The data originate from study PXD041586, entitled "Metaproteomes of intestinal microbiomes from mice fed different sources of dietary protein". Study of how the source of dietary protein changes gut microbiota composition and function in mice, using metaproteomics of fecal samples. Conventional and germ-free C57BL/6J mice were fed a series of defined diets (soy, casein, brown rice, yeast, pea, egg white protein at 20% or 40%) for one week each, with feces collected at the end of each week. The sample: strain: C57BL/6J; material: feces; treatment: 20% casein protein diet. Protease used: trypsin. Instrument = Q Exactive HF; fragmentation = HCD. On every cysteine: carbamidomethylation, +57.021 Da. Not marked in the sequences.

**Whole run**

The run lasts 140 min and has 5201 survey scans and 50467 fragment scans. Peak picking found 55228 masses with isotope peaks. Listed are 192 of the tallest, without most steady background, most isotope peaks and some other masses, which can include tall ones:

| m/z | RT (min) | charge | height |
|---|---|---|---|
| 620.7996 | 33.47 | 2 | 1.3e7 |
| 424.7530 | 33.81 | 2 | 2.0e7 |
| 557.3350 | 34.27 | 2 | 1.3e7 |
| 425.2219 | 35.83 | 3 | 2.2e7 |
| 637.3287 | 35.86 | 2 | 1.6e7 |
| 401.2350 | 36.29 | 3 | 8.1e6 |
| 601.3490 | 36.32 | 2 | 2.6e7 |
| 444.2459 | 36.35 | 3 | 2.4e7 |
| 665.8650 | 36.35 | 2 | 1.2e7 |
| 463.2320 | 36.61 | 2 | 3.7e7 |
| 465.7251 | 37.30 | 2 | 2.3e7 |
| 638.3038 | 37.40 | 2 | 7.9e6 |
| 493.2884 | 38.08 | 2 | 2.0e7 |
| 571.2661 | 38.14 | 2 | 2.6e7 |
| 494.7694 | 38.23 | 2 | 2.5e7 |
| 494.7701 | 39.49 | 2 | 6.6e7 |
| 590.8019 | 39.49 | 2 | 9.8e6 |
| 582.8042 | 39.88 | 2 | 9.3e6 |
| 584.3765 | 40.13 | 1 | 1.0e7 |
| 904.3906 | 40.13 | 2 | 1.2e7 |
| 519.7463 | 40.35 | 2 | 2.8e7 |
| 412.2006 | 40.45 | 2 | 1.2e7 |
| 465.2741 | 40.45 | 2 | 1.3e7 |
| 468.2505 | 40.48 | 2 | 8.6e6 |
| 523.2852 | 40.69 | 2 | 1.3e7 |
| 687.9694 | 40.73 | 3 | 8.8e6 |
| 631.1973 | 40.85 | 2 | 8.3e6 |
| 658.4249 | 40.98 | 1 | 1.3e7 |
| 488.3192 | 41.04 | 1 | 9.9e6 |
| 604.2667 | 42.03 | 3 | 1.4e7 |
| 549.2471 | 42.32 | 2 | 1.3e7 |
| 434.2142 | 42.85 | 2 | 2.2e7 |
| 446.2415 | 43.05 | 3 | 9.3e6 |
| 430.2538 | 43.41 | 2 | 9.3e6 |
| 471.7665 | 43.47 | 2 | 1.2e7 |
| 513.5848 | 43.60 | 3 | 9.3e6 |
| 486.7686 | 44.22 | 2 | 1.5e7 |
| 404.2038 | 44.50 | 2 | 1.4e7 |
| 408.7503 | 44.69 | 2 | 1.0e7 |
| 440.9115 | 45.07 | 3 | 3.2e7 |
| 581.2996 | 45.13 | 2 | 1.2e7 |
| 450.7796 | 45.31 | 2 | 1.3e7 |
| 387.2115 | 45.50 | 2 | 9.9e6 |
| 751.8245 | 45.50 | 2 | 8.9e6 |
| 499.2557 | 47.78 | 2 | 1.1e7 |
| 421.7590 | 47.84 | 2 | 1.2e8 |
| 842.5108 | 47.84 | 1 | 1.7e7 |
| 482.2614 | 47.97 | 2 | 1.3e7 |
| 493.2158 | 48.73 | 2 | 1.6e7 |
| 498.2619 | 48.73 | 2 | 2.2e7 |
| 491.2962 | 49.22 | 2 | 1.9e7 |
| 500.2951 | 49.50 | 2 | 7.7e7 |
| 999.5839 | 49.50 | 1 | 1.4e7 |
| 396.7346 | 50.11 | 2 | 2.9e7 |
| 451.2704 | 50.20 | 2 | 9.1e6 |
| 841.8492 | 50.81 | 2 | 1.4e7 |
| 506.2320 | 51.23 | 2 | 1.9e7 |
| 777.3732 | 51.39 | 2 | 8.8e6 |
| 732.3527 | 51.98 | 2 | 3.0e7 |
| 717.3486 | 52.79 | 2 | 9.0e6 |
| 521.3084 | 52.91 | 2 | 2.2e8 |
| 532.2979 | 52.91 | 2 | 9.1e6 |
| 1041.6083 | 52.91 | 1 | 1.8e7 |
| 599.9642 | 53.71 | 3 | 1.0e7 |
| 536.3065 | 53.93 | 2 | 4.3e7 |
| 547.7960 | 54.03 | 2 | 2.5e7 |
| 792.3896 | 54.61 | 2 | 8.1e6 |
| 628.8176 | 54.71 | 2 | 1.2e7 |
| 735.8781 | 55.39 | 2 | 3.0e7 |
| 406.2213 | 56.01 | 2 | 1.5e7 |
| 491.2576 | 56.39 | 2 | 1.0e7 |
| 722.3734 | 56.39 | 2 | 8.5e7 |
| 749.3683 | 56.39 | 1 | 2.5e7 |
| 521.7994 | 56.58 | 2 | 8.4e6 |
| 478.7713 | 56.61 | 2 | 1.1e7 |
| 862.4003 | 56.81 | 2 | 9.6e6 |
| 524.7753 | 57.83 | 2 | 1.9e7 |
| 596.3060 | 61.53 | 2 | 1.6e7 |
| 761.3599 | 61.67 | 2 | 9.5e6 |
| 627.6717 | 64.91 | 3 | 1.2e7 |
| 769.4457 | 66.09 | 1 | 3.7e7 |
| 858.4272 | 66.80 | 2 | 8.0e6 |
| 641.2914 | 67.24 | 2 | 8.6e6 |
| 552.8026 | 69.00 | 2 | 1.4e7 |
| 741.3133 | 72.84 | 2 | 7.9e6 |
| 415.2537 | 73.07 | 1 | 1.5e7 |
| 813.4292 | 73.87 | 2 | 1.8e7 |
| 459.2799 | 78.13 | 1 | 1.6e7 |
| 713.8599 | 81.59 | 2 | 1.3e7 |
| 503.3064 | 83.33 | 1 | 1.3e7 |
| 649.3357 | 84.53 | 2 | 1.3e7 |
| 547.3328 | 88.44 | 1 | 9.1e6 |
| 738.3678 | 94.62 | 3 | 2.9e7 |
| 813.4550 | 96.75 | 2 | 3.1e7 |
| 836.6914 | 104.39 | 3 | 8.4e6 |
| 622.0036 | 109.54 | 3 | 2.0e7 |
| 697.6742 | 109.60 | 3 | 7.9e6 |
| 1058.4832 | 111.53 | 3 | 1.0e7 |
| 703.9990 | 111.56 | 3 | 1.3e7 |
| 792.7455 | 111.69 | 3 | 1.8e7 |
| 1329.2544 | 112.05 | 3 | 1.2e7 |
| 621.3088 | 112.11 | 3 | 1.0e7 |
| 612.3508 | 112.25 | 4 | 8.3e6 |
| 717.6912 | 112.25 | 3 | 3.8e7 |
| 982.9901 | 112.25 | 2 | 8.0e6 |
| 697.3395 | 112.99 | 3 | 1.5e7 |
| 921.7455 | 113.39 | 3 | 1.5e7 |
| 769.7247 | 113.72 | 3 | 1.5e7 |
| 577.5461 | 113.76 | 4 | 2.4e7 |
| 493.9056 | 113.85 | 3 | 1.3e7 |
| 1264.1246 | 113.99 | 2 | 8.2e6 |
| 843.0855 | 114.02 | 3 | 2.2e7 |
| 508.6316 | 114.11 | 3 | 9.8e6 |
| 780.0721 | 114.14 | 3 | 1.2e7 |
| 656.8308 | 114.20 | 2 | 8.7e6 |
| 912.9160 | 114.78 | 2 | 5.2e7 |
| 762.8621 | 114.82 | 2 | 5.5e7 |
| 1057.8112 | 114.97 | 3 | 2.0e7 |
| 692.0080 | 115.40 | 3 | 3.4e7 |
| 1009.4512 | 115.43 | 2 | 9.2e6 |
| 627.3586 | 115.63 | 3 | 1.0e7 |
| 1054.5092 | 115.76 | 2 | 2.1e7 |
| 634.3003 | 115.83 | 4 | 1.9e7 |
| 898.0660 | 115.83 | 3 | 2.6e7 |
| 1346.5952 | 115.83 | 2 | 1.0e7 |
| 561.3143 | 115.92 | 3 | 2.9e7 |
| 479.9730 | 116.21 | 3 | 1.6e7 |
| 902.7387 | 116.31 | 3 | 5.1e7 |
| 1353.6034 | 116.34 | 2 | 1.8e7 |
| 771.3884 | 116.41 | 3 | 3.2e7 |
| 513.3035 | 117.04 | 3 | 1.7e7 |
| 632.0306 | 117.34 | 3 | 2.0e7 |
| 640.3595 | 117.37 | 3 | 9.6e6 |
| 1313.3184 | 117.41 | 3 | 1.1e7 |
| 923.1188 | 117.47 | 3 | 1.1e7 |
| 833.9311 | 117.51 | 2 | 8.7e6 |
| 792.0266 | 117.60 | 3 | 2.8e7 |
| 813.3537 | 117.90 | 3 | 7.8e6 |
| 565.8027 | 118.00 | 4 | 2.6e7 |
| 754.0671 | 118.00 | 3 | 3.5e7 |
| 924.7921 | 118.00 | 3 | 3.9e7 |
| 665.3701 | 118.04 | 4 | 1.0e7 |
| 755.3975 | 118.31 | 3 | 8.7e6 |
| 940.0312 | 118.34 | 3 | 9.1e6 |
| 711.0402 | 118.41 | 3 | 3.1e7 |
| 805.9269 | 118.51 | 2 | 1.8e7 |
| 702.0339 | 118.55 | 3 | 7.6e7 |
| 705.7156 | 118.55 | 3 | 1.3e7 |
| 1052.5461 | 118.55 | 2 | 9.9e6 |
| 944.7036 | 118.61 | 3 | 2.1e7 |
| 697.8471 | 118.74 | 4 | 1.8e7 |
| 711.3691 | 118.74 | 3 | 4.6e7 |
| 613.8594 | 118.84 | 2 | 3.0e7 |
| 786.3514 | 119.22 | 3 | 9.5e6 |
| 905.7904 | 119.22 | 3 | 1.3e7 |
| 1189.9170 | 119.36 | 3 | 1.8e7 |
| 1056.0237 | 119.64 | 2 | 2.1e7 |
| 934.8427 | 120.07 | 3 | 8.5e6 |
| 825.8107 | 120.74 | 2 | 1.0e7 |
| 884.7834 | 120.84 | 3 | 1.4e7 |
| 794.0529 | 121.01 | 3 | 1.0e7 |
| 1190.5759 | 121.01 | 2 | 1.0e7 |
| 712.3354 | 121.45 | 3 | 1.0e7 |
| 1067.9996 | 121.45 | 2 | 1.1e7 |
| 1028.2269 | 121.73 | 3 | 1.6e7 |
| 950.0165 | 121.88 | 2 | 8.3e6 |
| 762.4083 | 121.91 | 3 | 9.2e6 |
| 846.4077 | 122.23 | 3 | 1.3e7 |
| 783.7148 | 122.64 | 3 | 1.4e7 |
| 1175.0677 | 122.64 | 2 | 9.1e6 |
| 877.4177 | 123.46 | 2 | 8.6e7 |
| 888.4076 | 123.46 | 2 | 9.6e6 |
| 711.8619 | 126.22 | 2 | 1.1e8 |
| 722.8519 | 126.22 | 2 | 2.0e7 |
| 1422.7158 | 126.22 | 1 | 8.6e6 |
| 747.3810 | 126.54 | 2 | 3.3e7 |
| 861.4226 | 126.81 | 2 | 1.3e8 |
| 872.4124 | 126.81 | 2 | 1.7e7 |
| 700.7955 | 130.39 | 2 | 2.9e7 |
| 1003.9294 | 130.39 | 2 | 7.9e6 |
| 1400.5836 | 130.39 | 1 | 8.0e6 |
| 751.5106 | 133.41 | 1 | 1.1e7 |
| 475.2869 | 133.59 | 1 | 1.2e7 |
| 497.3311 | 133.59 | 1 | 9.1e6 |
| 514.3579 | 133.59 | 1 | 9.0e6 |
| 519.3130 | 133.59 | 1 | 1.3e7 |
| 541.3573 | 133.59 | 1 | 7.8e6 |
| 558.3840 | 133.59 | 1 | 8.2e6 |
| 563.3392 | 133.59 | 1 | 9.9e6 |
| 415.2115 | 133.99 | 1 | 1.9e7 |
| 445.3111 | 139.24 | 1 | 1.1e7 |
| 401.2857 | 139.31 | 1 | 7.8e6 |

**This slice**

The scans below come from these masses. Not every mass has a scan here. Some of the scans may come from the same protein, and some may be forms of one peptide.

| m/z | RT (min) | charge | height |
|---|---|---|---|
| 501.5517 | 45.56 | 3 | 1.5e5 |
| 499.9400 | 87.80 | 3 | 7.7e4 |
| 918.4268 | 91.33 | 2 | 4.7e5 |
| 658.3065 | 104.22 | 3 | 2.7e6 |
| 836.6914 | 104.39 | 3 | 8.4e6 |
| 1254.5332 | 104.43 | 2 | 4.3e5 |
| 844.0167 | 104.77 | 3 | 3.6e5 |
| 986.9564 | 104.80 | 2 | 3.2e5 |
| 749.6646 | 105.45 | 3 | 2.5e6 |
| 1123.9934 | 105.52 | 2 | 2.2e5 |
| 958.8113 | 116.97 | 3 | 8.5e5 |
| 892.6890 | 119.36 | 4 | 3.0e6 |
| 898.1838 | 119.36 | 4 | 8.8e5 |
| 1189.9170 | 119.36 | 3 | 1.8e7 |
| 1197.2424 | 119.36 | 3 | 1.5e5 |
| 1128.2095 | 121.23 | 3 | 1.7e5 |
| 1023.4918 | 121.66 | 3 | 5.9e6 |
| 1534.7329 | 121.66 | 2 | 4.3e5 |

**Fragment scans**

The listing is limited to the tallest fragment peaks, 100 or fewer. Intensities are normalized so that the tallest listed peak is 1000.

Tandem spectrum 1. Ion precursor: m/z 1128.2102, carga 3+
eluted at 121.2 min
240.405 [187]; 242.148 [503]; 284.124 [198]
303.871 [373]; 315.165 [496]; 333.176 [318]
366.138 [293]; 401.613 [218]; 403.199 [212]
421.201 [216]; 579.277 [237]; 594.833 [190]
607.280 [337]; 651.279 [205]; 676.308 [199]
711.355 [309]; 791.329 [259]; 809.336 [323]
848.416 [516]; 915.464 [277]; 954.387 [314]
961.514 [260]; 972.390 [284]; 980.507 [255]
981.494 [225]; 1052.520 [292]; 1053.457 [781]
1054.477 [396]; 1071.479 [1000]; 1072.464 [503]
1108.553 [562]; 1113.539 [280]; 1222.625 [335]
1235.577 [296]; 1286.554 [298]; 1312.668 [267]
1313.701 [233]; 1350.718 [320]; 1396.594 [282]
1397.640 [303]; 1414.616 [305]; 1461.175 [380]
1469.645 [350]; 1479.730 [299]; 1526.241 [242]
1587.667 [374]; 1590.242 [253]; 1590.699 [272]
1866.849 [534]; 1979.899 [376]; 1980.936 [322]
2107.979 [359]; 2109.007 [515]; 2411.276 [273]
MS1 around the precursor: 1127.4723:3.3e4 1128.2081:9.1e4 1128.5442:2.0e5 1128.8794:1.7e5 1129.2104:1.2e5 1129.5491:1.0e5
Matched peaks:
b9	1071.479
b9-H2O	1053.457
y3-H2O	315.165
b5	607.280
b7	809.336
y3	333.176
b8-H2O	954.387
b13	1414.616
b12	1286.554
y10	1052.520
b8	972.390
b13-H2O	1396.594
y9	915.464
y12	1312.668
b7-H2O	791.329
b4	421.201
b4-H2O	403.199
b6-H2O	676.308
ID: YGTVWSDYVGGTQGDLEEIFLHPGESVIQVS
Posterior probability: 90%
From: Zymogen granule membrane protein 16 (Zg16, Q8K0C5, Mus musculus)

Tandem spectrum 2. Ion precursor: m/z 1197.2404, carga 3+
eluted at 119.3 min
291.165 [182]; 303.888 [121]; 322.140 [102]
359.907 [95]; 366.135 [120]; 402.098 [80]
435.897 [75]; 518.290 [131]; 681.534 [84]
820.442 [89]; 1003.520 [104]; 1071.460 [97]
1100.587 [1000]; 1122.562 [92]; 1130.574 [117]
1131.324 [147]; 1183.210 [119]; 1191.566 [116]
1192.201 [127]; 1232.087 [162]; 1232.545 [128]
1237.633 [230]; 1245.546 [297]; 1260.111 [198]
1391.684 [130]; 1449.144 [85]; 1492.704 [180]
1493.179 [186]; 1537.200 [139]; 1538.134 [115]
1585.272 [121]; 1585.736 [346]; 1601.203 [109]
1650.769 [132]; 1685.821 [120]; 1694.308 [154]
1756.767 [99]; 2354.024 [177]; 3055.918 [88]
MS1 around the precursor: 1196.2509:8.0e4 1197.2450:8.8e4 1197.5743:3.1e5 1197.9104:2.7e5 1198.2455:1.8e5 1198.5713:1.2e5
Matched peaks:
y11	1100.587
b22 2+	1245.546
y12	1237.633
y24 2+	1260.111
y3	291.165
y5	518.290
y29 2+	1585.272
precursor-NH3 3+	1191.566
y10	1003.520
b3	322.140
b9	1071.460
ID: YGTVWSDYVGGTQGDLEEIFLHPGESVIQVSGK with a sodium ion in place of a proton (+21.982 Da) (unlocalised)
Posterior probability: 40%
From: Zymogen granule membrane protein 16 (Zg16, Q8K0C5, Mus musculus), if the peptide is right

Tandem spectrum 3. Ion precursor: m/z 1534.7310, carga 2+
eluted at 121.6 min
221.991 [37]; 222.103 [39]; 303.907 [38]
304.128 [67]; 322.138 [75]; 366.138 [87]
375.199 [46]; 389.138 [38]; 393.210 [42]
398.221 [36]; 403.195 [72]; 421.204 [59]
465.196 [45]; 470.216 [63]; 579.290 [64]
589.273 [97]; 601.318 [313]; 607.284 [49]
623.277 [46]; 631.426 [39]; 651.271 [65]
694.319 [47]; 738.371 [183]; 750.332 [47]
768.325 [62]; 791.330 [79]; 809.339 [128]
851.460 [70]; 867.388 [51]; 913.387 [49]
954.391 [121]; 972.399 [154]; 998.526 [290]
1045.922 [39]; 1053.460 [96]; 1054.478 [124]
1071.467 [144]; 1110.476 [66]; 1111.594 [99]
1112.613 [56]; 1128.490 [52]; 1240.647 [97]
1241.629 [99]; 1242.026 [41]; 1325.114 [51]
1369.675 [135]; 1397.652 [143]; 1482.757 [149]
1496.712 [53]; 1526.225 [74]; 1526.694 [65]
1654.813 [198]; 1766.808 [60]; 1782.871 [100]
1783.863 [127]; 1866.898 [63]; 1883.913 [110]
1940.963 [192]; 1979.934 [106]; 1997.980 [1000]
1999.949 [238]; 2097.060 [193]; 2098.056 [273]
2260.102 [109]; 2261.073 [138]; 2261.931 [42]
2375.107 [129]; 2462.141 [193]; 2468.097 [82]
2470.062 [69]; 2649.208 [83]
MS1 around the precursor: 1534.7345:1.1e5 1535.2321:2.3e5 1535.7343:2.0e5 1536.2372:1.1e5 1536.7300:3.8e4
Relative to scan 1, this peptide measures about 314.16 Da lighter. Shared peaks include that scan's b4, b5, b7, b8 and b9. Shifted by that mass: that scan's y10 to 738.371 (y7 here), y12 to 998.526 (y9 here).
Matched peaks:
y19	1997.980
y6	601.318
y9	998.526
y20 isotope	2098.056
y15	1654.813
y20	2097.060
y23	2462.141
y18	1940.963
y7	738.371
b8	972.399
y13	1482.757
b9	1071.467
y12	1369.675
y22	2375.107
b7	809.339
y16 isotope	1783.863
b8-H2O	954.391
y17	1883.913
y21	2260.102
y19-H2O	1979.934
y16	1782.871
y10	1111.594
b5-H2O	589.273
y11	1240.647
b9-H2O	1053.460
b22	2468.097
b7-H2O	791.330
b3	322.138
precursor-NH3 2+	1526.225
b4-H2O	403.195
y8	851.460
b3-H2O	304.128
b10-H2O	1110.476
a5	579.290
y17-NH3	1866.898
b4	421.204
b10	1128.490
b5	607.284
b6	694.319
int(SDYV)	465.196
a4	393.210
ID: YGTVWSDYVGGTQGDLEEIFLHPGESVI
Posterior probability: 99%
From: Zymogen granule membrane protein 16 (Zg16, Q8K0C5, Mus musculus)

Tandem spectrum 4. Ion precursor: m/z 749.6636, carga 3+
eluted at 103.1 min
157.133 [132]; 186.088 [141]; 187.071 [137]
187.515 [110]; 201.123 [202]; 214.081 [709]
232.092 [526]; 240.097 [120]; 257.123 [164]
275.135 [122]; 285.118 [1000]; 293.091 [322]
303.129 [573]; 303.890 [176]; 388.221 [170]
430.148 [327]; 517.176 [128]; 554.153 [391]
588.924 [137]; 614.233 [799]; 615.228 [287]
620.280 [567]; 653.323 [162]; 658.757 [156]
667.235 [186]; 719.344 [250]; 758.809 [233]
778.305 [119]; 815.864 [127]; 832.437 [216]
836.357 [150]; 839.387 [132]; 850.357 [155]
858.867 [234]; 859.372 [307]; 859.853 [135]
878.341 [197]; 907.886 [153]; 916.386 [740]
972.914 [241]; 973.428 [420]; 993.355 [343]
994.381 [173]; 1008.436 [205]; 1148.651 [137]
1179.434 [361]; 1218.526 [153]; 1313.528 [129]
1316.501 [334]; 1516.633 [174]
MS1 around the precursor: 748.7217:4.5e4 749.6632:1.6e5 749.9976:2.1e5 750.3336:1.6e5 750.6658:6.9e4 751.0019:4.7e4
Matched peaks:
b4-H2O	285.118
y5	614.233
y15 2+	916.386
b3-H2O	214.081
b4	303.129
b3	232.092
y9	1179.434
y8	993.355
y10	1316.501
y3	430.148
y2	293.091
y14 2+ isotope	859.372
y16 2+	972.914
y14 2+	858.867
y12 2+	758.809
y17 2+	1008.436
int(SI)	201.123
y7	878.341
y12	1516.633
y10 2+	658.757
y14-NH3 2+	850.357
y15-NH3 2+	907.886
y4	517.176
a4	275.135
ID: SGSAIDSISLHWDTYPSHCN
Posterior probability: 99%
From: Zymogen granule membrane protein 16 (Zg16, Q8K0C5, Mus musculus)

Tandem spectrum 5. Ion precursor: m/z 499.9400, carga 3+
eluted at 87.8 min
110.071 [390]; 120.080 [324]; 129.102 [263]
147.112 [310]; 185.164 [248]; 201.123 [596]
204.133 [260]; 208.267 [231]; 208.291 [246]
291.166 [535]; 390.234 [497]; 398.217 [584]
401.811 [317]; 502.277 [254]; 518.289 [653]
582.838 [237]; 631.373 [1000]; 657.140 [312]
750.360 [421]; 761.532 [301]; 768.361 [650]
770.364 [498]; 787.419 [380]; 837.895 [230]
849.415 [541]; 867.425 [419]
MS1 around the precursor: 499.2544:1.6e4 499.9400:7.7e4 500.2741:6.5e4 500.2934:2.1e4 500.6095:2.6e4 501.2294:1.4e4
Matched peaks:
y6	631.373
y5	518.289
b7	768.361
b3	398.217
b8-H2O	849.415
y3	291.166
y4	390.234
b7-H2O	750.360
b8	867.425
immonium H	110.071
immonium F	120.080
y1	147.112
y1-H2O	129.102
y2	204.133
y10 2+	502.277
ID: FLHPGESVIQVSGK
Posterior probability: 99%
From: Zymogen granule membrane protein 16 (Zg16, Q8K0C5, Mus musculus)

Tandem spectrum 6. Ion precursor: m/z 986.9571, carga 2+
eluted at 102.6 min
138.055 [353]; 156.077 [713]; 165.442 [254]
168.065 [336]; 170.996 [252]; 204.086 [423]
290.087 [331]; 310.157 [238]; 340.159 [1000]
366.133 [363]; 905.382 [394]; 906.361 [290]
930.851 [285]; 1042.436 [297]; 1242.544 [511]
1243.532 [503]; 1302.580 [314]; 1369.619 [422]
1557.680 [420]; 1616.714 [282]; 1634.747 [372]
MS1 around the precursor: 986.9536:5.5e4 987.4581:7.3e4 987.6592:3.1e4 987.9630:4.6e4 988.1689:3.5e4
Relative to scan 4, the neutral mass is about 274.07 Da lighter. Moved by the same mass: that scan's y3 to 156.077 (y1 here), y5 to 340.159 (y3 here), y9 to 905.382 (y7 here), y10 to 1042.436 (y8 here), y12 to 1242.544 (y10 here).
Matched peaks:
y3	340.159
y1	156.077
y10	1242.544
b13	1369.619
y13	1557.680
y7	905.382
y8	1042.436
ID: SGSAIDSISLHWDTYPSH
Posterior probability: 90%
From: Zymogen granule membrane protein 16 (Zg16, Q8K0C5, Mus musculus)

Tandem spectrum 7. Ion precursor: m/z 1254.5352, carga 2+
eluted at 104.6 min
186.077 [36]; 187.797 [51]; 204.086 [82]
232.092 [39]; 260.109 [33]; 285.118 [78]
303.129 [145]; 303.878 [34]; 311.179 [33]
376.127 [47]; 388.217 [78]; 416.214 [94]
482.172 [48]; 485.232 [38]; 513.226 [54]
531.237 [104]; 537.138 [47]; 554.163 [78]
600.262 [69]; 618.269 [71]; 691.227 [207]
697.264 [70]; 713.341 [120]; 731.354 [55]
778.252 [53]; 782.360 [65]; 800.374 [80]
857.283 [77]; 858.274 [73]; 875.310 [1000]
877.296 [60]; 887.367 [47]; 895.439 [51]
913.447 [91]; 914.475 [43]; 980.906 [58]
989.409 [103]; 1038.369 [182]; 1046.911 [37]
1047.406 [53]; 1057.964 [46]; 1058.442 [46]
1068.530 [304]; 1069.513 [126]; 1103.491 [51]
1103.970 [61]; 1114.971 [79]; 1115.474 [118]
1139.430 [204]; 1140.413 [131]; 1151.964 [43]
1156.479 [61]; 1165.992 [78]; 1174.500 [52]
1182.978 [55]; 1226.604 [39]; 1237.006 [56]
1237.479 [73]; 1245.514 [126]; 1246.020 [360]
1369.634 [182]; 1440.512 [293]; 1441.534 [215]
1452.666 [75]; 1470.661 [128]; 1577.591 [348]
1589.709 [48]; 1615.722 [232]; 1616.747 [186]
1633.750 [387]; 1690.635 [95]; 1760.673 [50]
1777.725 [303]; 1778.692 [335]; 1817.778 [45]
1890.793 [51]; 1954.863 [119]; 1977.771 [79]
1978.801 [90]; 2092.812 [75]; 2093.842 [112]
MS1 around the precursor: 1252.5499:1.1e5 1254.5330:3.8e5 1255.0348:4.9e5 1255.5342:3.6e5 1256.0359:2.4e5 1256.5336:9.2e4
Compared with scan 4, the neutral mass is about 261.09 Da heavier. The peaks in common include that scan's b3 and b4. Moved by the same mass: scan 4's y3 to 691.227 (y5 here), y4 to 778.252 (y6 here), y5 to 875.310 (y7 here), y7 to 1139.430 (y9 here), y9 to 1440.512 (y11 here).
Matched peaks:
y7	875.310
b15	1633.750
precursor-NH3 2+	1246.020
y12	1577.591
b11	1068.530
y14	1777.725
y11	1440.512
b15-H2O	1615.722
y5	691.227
y9	1139.430
y8	1038.369
b13	1369.634
b4	303.129
b14	1470.661
precursor-H2O 2+	1245.514
b8-H2O	713.341
b18	1954.863
b20 2+ isotope	1115.474
b6	531.237
y16 2+	989.409
b5	416.214
b10-H2O	913.447
b9-H2O	800.374
b20 2+	1114.971
a5	388.217
y4	554.163
b4-H2O	285.118
y17	2092.812
b14-H2O	1452.666
y7-NH3	858.274
b7	618.269
b7-H2O	600.262
y16-NH3 2+	980.906
b8	731.354
b6-H2O	513.226
y6	778.252
y17 2+ isotope	1047.406
y18 2+	1103.491
y15	1890.793
y14-NH3	1760.673
y4-NH3	537.138
y3-H2O	376.127
b19 2+	1057.964
b3	232.092
y17 2+	1046.911
ID: SGSAIDSISLHWDTYPSHCNTC
Posterior probability: 99%
From: Zymogen granule membrane protein 16 (Zg16, Q8K0C5, Mus musculus)

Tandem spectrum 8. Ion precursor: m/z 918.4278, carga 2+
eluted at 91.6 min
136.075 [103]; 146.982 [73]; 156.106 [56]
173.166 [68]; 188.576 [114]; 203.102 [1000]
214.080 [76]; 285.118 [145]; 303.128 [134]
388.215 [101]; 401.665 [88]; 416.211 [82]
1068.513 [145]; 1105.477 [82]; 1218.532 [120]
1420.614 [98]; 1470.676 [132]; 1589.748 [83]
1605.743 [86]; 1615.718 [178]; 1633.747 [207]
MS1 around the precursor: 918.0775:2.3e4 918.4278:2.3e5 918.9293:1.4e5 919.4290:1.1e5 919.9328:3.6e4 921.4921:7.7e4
Compared with scan 6, the neutral mass is about 137.06 Da lighter. Shifted by that mass: scan 6's y3 to 203.102 (y2 here), y10 to 1105.477 (y9 here), y13 to 1420.614 (y12 here).
Matched peaks:
y2	203.102
b15	1633.747
b15-H2O	1615.718
b4-H2O	285.118
b11	1068.513
b4	303.128
b14	1470.676
immonium Y	136.075
a5	388.215
y12	1420.614
a15	1605.743
b5	416.211
y9	1105.477
b3-H2O	214.080
ID: SGSAIDSISLHWDTYPS
Posterior probability: 90%
From: Zymogen granule membrane protein 16 (Zg16, Q8K0C5, Mus musculus)

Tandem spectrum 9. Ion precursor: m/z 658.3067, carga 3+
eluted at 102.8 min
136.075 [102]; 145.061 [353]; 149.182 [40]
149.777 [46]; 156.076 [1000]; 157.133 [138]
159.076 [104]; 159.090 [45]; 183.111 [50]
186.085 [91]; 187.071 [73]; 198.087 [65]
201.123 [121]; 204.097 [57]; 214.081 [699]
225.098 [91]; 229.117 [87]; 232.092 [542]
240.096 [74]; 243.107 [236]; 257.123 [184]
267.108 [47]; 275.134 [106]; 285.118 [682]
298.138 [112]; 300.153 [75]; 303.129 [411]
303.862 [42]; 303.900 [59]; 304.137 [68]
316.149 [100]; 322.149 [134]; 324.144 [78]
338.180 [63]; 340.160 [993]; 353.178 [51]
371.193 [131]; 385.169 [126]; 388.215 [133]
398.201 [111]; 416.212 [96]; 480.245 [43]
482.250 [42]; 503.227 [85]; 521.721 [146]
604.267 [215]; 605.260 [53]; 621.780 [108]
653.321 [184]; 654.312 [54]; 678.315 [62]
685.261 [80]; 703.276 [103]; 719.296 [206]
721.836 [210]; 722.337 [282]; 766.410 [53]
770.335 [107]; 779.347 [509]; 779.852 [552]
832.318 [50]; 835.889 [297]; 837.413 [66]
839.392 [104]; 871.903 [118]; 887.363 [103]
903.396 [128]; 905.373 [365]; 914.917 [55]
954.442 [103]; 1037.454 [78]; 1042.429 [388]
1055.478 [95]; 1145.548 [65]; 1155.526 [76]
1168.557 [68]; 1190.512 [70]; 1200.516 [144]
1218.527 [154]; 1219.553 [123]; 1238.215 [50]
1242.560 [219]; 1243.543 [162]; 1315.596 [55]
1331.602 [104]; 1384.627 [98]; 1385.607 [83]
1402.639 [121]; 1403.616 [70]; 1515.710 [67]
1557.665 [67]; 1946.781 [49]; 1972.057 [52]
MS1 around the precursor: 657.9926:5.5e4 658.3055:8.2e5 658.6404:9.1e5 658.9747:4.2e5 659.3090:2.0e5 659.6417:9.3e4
The same neutral mass as scan 6, at another charge and at about the same time. Recurring here: that scan's y1, y3, y7, y8 and y10.
Matched peaks:
y1	156.076
y3	340.160
b3-H2O	214.081
b4-H2O	285.118
y13 2+ isotope	779.852
b3	232.092
y13 2+	779.347
b4	303.129
y8	1042.429
y7	905.373
b2	145.061
y14 2+	835.889
y12 2+ isotope	722.337
y2	243.107
y10	1242.560
y5	604.267
y12 2+	721.836
y6	719.296
y8 2+	521.721
y3-H2O	322.149
a5	388.215
int(SI)	201.123
int(IDS-H2O)	298.138
b5-H2O	398.201
y10 2+	621.780
y13-H2O 2+	770.335
a4	275.134
int(SA)	159.076
y7-H2O	887.363
immonium Y	136.075
int(IDS)	316.149
b5	416.212
y2-H2O	225.098
int(ID)	229.117
y4	503.227
int(HW)	324.144
y9	1155.526
int(AID)	300.153
int(SLH)	338.180
y11 2+	678.315
a3	204.097
y16 2+	914.917
int(SI-H2O)	183.111
immonium W	159.090
ID: SGSAIDSISLHWDTYPSH
Posterior probability: 99%
From: Zymogen granule membrane protein 16 (Zg16, Q8K0C5, Mus musculus)

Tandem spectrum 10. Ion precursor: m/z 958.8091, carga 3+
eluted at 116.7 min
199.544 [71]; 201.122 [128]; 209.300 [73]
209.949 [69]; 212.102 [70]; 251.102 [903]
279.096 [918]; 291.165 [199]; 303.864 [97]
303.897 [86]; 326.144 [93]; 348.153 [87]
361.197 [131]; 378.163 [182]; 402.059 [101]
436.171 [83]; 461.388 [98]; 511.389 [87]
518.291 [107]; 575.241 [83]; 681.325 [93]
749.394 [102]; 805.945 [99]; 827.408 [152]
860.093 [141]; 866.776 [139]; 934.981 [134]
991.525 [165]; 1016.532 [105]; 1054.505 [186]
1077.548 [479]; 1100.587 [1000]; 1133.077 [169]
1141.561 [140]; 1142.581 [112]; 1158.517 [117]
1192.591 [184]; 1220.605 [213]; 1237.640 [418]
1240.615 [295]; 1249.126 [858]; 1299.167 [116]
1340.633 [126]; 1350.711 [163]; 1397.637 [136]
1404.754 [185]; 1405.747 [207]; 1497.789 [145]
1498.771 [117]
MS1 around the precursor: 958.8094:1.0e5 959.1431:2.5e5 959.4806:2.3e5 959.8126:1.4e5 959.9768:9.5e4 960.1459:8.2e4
Matched peaks:
y11	1100.587
b2	279.096
a2	251.102
y24 2+	1249.126
y20 2+	1077.548
y12	1237.640
y24-NH3 2+	1240.615
y23 2+	1220.605
y3	291.165
b3	378.163
y21-NH3 2+	1133.077
y18 2+	991.525
y13	1350.711
y14	1497.789
y21 2+	1141.561
y17 2+	934.981
y5	518.291
y14 2+	749.394
y15 2+	805.945
b6-H2O	575.241
ID: DYVGGTQGDLEEIFLHPGESVIQVSGK
Posterior probability: 90%
From: Zymogen granule membrane protein 16 (Zg16, Q8K0C5, Mus musculus)

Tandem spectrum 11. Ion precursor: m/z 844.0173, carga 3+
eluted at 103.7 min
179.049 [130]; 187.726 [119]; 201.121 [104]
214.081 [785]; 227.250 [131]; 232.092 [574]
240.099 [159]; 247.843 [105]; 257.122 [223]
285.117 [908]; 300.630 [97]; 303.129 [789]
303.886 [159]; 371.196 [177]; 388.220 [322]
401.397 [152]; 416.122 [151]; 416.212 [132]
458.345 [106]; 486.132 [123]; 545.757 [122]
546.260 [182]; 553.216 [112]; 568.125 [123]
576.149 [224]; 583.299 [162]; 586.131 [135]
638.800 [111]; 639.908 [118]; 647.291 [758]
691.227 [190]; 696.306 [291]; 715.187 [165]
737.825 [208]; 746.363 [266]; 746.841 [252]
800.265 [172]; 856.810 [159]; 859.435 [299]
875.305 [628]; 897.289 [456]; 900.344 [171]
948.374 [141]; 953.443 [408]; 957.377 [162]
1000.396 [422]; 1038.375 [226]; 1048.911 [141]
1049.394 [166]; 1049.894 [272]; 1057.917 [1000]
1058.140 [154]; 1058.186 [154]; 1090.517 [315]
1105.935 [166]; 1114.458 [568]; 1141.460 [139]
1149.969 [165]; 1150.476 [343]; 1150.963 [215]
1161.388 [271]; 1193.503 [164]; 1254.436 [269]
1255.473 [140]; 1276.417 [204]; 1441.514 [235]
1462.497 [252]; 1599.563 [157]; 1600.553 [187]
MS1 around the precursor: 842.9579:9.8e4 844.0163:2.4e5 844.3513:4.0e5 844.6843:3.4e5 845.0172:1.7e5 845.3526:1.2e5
Compared with scan 7, this peptide measures about 21.97 Da heavier. Recurring here: that scan's b3, b4, b5, y5, y7 and y8. Moved by the same mass, divided by the ion's charge: scan 7's b6 to 553.216, b11 to 1090.517, y17 2+ to 1057.917, y18 2+ to 1114.458.
Matched peaks:
y17 2+	1057.917
b4-H2O	285.117
b4	303.129
b3-H2O	214.081
y7	875.305
b3	232.092
y18 2+	1114.458
b10	953.443
y19 2+ isotope	1150.476
a5	388.220
b11	1090.517
b13 2+	696.306
y17-NH3 2+ isotope	1049.894
y10	1254.436
b14 2+	746.841
y8	1038.375
b14-H2O 2+	737.825
y5	691.227
y17-NH3 2+	1049.394
y18-NH3 2+	1105.935
y19 2+	1149.969
y20 2+	1193.503
y17-H2O 2+	1048.911
y19-NH3 2+	1141.460
b5	416.212
y1	179.049
b11 2+	545.757
b6	553.216
b12 2+	638.800
int(SI)	201.121
ID: SGSAIDSISLHWDTYPSHCNTC with a sodium ion in place of a proton (+21.982 Da); the site is not settled
Posterior probability: 90%
From: Zymogen granule membrane protein 16 (Zg16, Q8K0C5, Mus musculus)

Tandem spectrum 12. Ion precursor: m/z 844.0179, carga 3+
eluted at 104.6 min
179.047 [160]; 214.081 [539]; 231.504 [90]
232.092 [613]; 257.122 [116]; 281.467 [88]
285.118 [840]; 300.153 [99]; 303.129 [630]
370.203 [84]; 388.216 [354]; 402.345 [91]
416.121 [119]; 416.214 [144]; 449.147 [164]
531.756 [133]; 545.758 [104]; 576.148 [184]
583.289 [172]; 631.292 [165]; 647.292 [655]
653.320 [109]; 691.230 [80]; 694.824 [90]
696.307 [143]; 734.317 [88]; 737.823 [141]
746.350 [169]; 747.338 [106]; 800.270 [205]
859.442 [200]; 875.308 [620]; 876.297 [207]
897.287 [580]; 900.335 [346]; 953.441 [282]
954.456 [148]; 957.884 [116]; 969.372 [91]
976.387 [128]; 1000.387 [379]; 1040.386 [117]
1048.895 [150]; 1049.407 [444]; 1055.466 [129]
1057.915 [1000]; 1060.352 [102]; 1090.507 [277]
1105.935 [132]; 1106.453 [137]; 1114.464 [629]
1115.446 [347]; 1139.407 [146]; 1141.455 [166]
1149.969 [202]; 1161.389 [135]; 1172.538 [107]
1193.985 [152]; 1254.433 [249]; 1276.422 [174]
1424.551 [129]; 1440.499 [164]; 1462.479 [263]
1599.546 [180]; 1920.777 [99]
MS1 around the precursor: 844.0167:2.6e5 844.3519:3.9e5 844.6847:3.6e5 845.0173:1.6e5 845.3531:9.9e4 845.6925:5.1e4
Matched peaks: no ion series assigned
ID: unidentified

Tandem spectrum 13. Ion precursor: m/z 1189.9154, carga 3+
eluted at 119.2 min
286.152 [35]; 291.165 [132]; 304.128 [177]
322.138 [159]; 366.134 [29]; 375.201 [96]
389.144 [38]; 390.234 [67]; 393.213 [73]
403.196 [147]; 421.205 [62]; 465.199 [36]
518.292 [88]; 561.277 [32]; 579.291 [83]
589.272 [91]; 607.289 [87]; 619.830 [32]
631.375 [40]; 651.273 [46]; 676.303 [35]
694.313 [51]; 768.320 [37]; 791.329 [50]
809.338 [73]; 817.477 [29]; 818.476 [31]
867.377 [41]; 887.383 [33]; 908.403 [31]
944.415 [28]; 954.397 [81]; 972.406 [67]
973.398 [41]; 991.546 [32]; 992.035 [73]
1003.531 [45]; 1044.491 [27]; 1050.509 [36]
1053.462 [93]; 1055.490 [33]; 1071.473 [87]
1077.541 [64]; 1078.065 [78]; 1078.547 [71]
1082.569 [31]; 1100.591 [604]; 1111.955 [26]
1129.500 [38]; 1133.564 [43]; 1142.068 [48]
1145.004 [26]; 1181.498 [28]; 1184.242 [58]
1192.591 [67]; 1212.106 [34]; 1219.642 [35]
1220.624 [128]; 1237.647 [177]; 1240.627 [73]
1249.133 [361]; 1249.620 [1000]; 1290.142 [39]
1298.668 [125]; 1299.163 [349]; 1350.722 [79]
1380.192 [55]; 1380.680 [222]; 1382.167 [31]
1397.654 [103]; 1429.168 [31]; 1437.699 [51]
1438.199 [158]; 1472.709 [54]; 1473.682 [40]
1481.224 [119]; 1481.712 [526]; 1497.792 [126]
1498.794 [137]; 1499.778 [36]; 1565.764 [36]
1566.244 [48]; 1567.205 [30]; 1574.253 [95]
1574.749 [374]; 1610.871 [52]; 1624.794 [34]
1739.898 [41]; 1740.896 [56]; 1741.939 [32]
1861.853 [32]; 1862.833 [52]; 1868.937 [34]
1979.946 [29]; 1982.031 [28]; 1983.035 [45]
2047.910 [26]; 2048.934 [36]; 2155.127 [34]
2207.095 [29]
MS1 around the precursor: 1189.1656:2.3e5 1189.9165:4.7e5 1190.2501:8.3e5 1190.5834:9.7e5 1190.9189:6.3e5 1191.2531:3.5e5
Against scan 1, this peptide measures about 185.12 Da heavier. Shared peaks include that scan's b4, b5, b7, b8 and b9. Moved by the same mass: scan 1's y3 to 518.292 (y5 here), y9 to 1100.591 (y11 here), y10 to 1237.647 (y12 here), y12 to 1497.792 (y14 here).
Matched peaks:
y11	1100.591
y24 2+	1249.133
y25 2+ isotope	1299.163
y12	1237.647
b3-H2O	304.128
b3	322.138
y27 2+ isotope	1438.199
b4-H2O	403.196
y14 isotope	1498.794
y3	291.165
y23 2+	1220.624
y14	1497.792
y25 2+	1298.668
y28 2+	1481.224
y29 2+	1574.253
b9-H2O	1053.462
b5-H2O	589.272
y5	518.292
b5	607.289
b9	1071.473
a5	579.291
b8-H2O	954.397
y13	1350.722
a4	393.213
b7	809.338
y24-NH3 2+	1240.627
b8	972.406
y4	390.234
y20 2+	1077.541
b4	421.205
precursor-NH3 3+	1184.242
y16 isotope	1740.896
y26 2+	1380.192
y28-NH3 2+	1472.709
y15	1610.871
y27 2+	1437.699
b6	694.313
b7-H2O	791.329
y18 isotope	1983.035
y10	1003.531
y16	1739.898
y6	631.375
y25-NH3 2+	1290.142
int(WSD)	389.144
int(SDYV)	465.199
y29-NH3 2+	1565.764
b6-H2O	676.303
int(VW)	286.152
y12-H2O	1219.642
y23-NH3 2+	1212.106
y17	1868.937
y18 2+	991.546
y11-H2O	1082.569
y27-NH3 2+	1429.168
y8	817.477
y18	1982.031
a8	944.415
ID: YGTVWSDYVGGTQGDLEEIFLHPGESVIQVSGK
Posterior probability: 99%
From: Zymogen granule membrane protein 16 (Zg16, Q8K0C5, Mus musculus)

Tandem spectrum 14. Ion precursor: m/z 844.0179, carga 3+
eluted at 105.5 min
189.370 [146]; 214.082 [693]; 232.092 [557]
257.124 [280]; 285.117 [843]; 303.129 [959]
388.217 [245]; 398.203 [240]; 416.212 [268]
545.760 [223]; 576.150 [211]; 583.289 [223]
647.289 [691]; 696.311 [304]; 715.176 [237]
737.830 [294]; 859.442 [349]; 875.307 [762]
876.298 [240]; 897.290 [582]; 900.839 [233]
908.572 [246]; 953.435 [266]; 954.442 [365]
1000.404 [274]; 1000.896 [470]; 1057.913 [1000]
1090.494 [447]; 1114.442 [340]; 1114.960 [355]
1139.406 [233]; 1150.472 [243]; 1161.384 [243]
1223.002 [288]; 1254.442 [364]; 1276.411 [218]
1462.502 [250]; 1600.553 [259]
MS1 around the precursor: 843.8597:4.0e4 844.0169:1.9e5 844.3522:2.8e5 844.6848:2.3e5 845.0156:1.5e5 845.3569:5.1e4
Matched peaks:
y17 2+	1057.913
b4	303.129
b4-H2O	285.117
y7	875.307
b3-H2O	214.082
b3	232.092
y18 2+	1114.442
b13 2+	696.311
b14-H2O 2+	737.830
y16 2+	1000.404
b5	416.212
y11	1462.502
a5	388.217
b5-H2O	398.203
y9	1139.406
y10	1276.411
ID: SGSAIDSISLHWDTYPSHCNTC, carrying a sodium ion in place of a proton (+21.982 Da) at an undetermined site
Posterior probability: 40%
From: Zymogen granule membrane protein 16 (Zg16, Q8K0C5, Mus musculus), if the peptide is right

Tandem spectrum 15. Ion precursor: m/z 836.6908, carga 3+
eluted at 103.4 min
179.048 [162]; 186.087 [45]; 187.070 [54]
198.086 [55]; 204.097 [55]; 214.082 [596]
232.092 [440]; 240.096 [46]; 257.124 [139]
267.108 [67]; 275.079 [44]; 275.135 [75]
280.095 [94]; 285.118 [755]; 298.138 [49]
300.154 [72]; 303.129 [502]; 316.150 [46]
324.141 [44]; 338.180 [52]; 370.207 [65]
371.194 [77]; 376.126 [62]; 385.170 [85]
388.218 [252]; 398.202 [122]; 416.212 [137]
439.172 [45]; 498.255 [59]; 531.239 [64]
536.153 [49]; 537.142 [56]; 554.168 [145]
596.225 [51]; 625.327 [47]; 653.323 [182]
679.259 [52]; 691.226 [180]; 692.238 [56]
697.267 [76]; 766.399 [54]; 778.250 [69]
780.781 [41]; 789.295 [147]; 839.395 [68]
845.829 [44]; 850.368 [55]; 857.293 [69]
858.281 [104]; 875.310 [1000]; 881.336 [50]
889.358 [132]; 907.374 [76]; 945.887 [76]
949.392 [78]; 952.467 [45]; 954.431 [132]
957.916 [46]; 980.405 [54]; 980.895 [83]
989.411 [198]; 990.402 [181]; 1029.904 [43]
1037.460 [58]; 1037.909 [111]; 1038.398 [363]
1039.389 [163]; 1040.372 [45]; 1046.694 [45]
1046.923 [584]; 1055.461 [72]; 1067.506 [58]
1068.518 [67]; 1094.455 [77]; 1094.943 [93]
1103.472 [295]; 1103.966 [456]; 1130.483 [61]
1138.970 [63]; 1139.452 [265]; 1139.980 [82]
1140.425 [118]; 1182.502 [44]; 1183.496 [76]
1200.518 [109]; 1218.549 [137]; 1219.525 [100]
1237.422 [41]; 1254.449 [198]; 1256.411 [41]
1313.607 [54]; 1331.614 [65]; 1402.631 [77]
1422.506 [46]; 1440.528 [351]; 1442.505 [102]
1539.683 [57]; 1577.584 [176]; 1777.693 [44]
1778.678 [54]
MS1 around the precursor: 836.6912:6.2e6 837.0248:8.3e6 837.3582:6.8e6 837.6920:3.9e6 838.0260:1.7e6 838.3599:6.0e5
Same neutral mass as scan 7, in a different charge state. The peaks in common include that scan's y6, y7, y11, y12, y14, y16 2+, y17 2+ and y18 2+.
Matched peaks:
y7	875.310
b4-H2O	285.118
b3-H2O	214.082
y17 2+	1046.923
b4	303.129
y18 2+ isotope	1103.966
b3	232.092
y11	1440.528
y18 2+	1103.472
a5	388.218
y16 2+	989.411
y10	1254.449
y5	691.226
y12	1577.584
y1	179.048
y12 2+	789.295
y4	554.168
b5	416.212
y14 2+	889.358
b5-H2O	398.202
y7-NH3	858.281
y2	280.095
y18-NH3 2+	1094.943
y16-NH3 2+	980.895
y18-H2O 2+	1094.455
y15 2+	945.887
int(PSHCNT)	697.267
a4	275.135
int(AID)	300.154
y7-H2O	857.293
y6	778.250
b11	1068.518
b6	531.239
y3-H2O	376.126
y4-NH3	537.142
a3	204.097
y16-H2O 2+	980.405
int(SLH)	338.180
int(PSHCN)	596.225
y4-H2O	536.153
int(IDS-H2O)	298.138
y11-H2O	1422.506
int(IDS)	316.150
int(HWD)	439.172
y20 2+	1182.502
int(HW)	324.141
int(CN)	275.079
y14	1777.693
y13 2+	845.829
y10-NH3	1237.422
y12-NH3 2+	780.781
ID: SGSAIDSISLHWDTYPSHCNTC
Posterior probability: 99%
From: Zymogen granule membrane protein 16 (Zg16, Q8K0C5, Mus musculus)

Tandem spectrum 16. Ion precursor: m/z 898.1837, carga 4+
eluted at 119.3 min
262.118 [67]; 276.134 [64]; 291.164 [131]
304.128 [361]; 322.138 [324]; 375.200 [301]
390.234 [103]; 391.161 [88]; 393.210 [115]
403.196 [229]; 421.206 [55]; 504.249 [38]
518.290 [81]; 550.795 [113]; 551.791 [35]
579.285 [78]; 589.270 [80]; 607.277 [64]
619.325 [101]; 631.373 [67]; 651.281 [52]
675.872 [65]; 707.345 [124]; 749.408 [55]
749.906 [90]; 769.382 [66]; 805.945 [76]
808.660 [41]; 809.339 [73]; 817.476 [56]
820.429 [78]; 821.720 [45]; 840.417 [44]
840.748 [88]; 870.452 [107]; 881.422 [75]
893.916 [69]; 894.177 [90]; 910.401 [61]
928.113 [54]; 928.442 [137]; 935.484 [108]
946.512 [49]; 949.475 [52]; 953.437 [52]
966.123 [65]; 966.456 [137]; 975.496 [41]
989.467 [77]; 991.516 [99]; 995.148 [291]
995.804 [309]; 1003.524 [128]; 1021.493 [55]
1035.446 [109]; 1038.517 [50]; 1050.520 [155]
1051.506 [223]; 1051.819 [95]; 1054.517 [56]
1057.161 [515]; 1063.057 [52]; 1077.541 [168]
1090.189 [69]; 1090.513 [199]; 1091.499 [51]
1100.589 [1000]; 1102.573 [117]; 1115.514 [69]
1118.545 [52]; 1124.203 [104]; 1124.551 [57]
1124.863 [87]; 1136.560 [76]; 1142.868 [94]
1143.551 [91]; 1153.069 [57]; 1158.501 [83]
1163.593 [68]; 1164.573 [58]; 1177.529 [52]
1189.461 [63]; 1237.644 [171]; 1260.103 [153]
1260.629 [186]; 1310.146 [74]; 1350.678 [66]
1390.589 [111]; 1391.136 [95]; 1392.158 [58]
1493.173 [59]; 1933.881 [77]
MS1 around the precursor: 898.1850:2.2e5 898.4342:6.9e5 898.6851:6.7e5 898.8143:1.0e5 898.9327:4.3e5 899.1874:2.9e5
Relative to scan 13, the neutral mass is about 21.98 Da heavier. The peaks in common include that scan's y3, y4, y5, y6, y8, y10, y11 and y12. Shifted by that mass, divided by the ion's charge: that scan's y24 2+ to 1260.103.
Matched peaks:
y11	1100.589
y29 3+	1057.161
b3-H2O	304.128
b3	322.138
y28 3+	995.148
b4-H2O	403.196
y19-NH3 2+	1051.506
y12	1237.644
y24 2+	1260.103
y27 3+ isotope	966.456
y3	291.164
y10	1003.524
a4	393.210
y11 2+	550.795
y16 2+	870.452
y4	390.234
y12 2+	619.325
y18 2+	991.516
y32 3+	1142.868
y21-H2O 2+	1143.551
y14 2+ isotope	749.906
y24 3+ isotope	840.748
y5	518.290
b5-H2O	589.270
a5	579.285
y15 2+	805.945
b7	809.339
y30 3+	1090.189
precursor-NH3 4+	893.916
y6	631.373
y27 3+	966.123
y13 2+	675.872
b5	607.277
y8	817.476
b4	421.206
y14 2+	749.408
y9	946.512
y24 3+	840.417
ID: YGTVWSDYVGGTQGDLEEIFLHPGESVIQVSGK + a sodium ion in place of a proton (+21.982 Da) (site open)
Posterior probability: 90%
From: Zymogen granule membrane protein 16 (Zg16, Q8K0C5, Mus musculus)

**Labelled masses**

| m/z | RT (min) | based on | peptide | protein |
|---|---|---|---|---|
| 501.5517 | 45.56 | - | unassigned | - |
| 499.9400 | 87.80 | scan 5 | FLHPGESVIQVSGK | Zg16 |
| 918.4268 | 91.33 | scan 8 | SGSAIDSISLHWDTYPS | Zg16 |
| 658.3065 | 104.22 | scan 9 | SGSAIDSISLHWDTYPSH | Zg16 |
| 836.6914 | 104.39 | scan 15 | SGSAIDSISLHWDTYPSHCNTC | Zg16 |
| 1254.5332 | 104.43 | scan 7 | SGSAIDSISLHWDTYPSHCNTC | Zg16 |
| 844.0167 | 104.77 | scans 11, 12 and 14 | SGSAIDSISLHWDTYPSHCNTC + a sodium ion in place of a proton (+21.982 Da) (site open) | Zg16 |
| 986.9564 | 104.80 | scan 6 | SGSAIDSISLHWDTYPSH | Zg16 |
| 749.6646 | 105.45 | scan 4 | SGSAIDSISLHWDTYPSHCN | Zg16 |
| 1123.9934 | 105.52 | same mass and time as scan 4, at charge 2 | SGSAIDSISLHWDTYPSHCN | Zg16 |
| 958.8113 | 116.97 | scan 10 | DYVGGTQGDLEEIFLHPGESVIQVSGK | Zg16 |
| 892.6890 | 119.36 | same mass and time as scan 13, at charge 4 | YGTVWSDYVGGTQGDLEEIFLHPGESVIQVSGK | Zg16 |
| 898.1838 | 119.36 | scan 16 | YGTVWSDYVGGTQGDLEEIFLHPGESVIQVSGK + a sodium ion in place of a proton (+21.982 Da) (site open) | Zg16 |
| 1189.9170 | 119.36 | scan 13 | YGTVWSDYVGGTQGDLEEIFLHPGESVIQVSGK | Zg16 |
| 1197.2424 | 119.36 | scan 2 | YGTVWSDYVGGTQGDLEEIFLHPGESVIQVSGK + a sodium ion in place of a proton (+21.982 Da) (site open) (only a guess) | Zg16, if the peptide is right |
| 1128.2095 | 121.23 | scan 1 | YGTVWSDYVGGTQGDLEEIFLHPGESVIQVS | Zg16 |
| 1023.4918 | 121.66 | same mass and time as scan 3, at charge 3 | YGTVWSDYVGGTQGDLEEIFLHPGESVI | Zg16 |
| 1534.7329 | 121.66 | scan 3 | YGTVWSDYVGGTQGDLEEIFLHPGESVI | Zg16 |

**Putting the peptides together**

- Scans 1, 3, 4, 5, 6, 7, 8, 9, 10, 11, 13, 15 and 16: 9 peptides of Zymogen granule membrane protein 16 (Zg16, Q8K0C5, Mus musculus). These scans cover residues 68-100 and 146-167 of its 167 residues. Scans 2 and 14 may belong here too.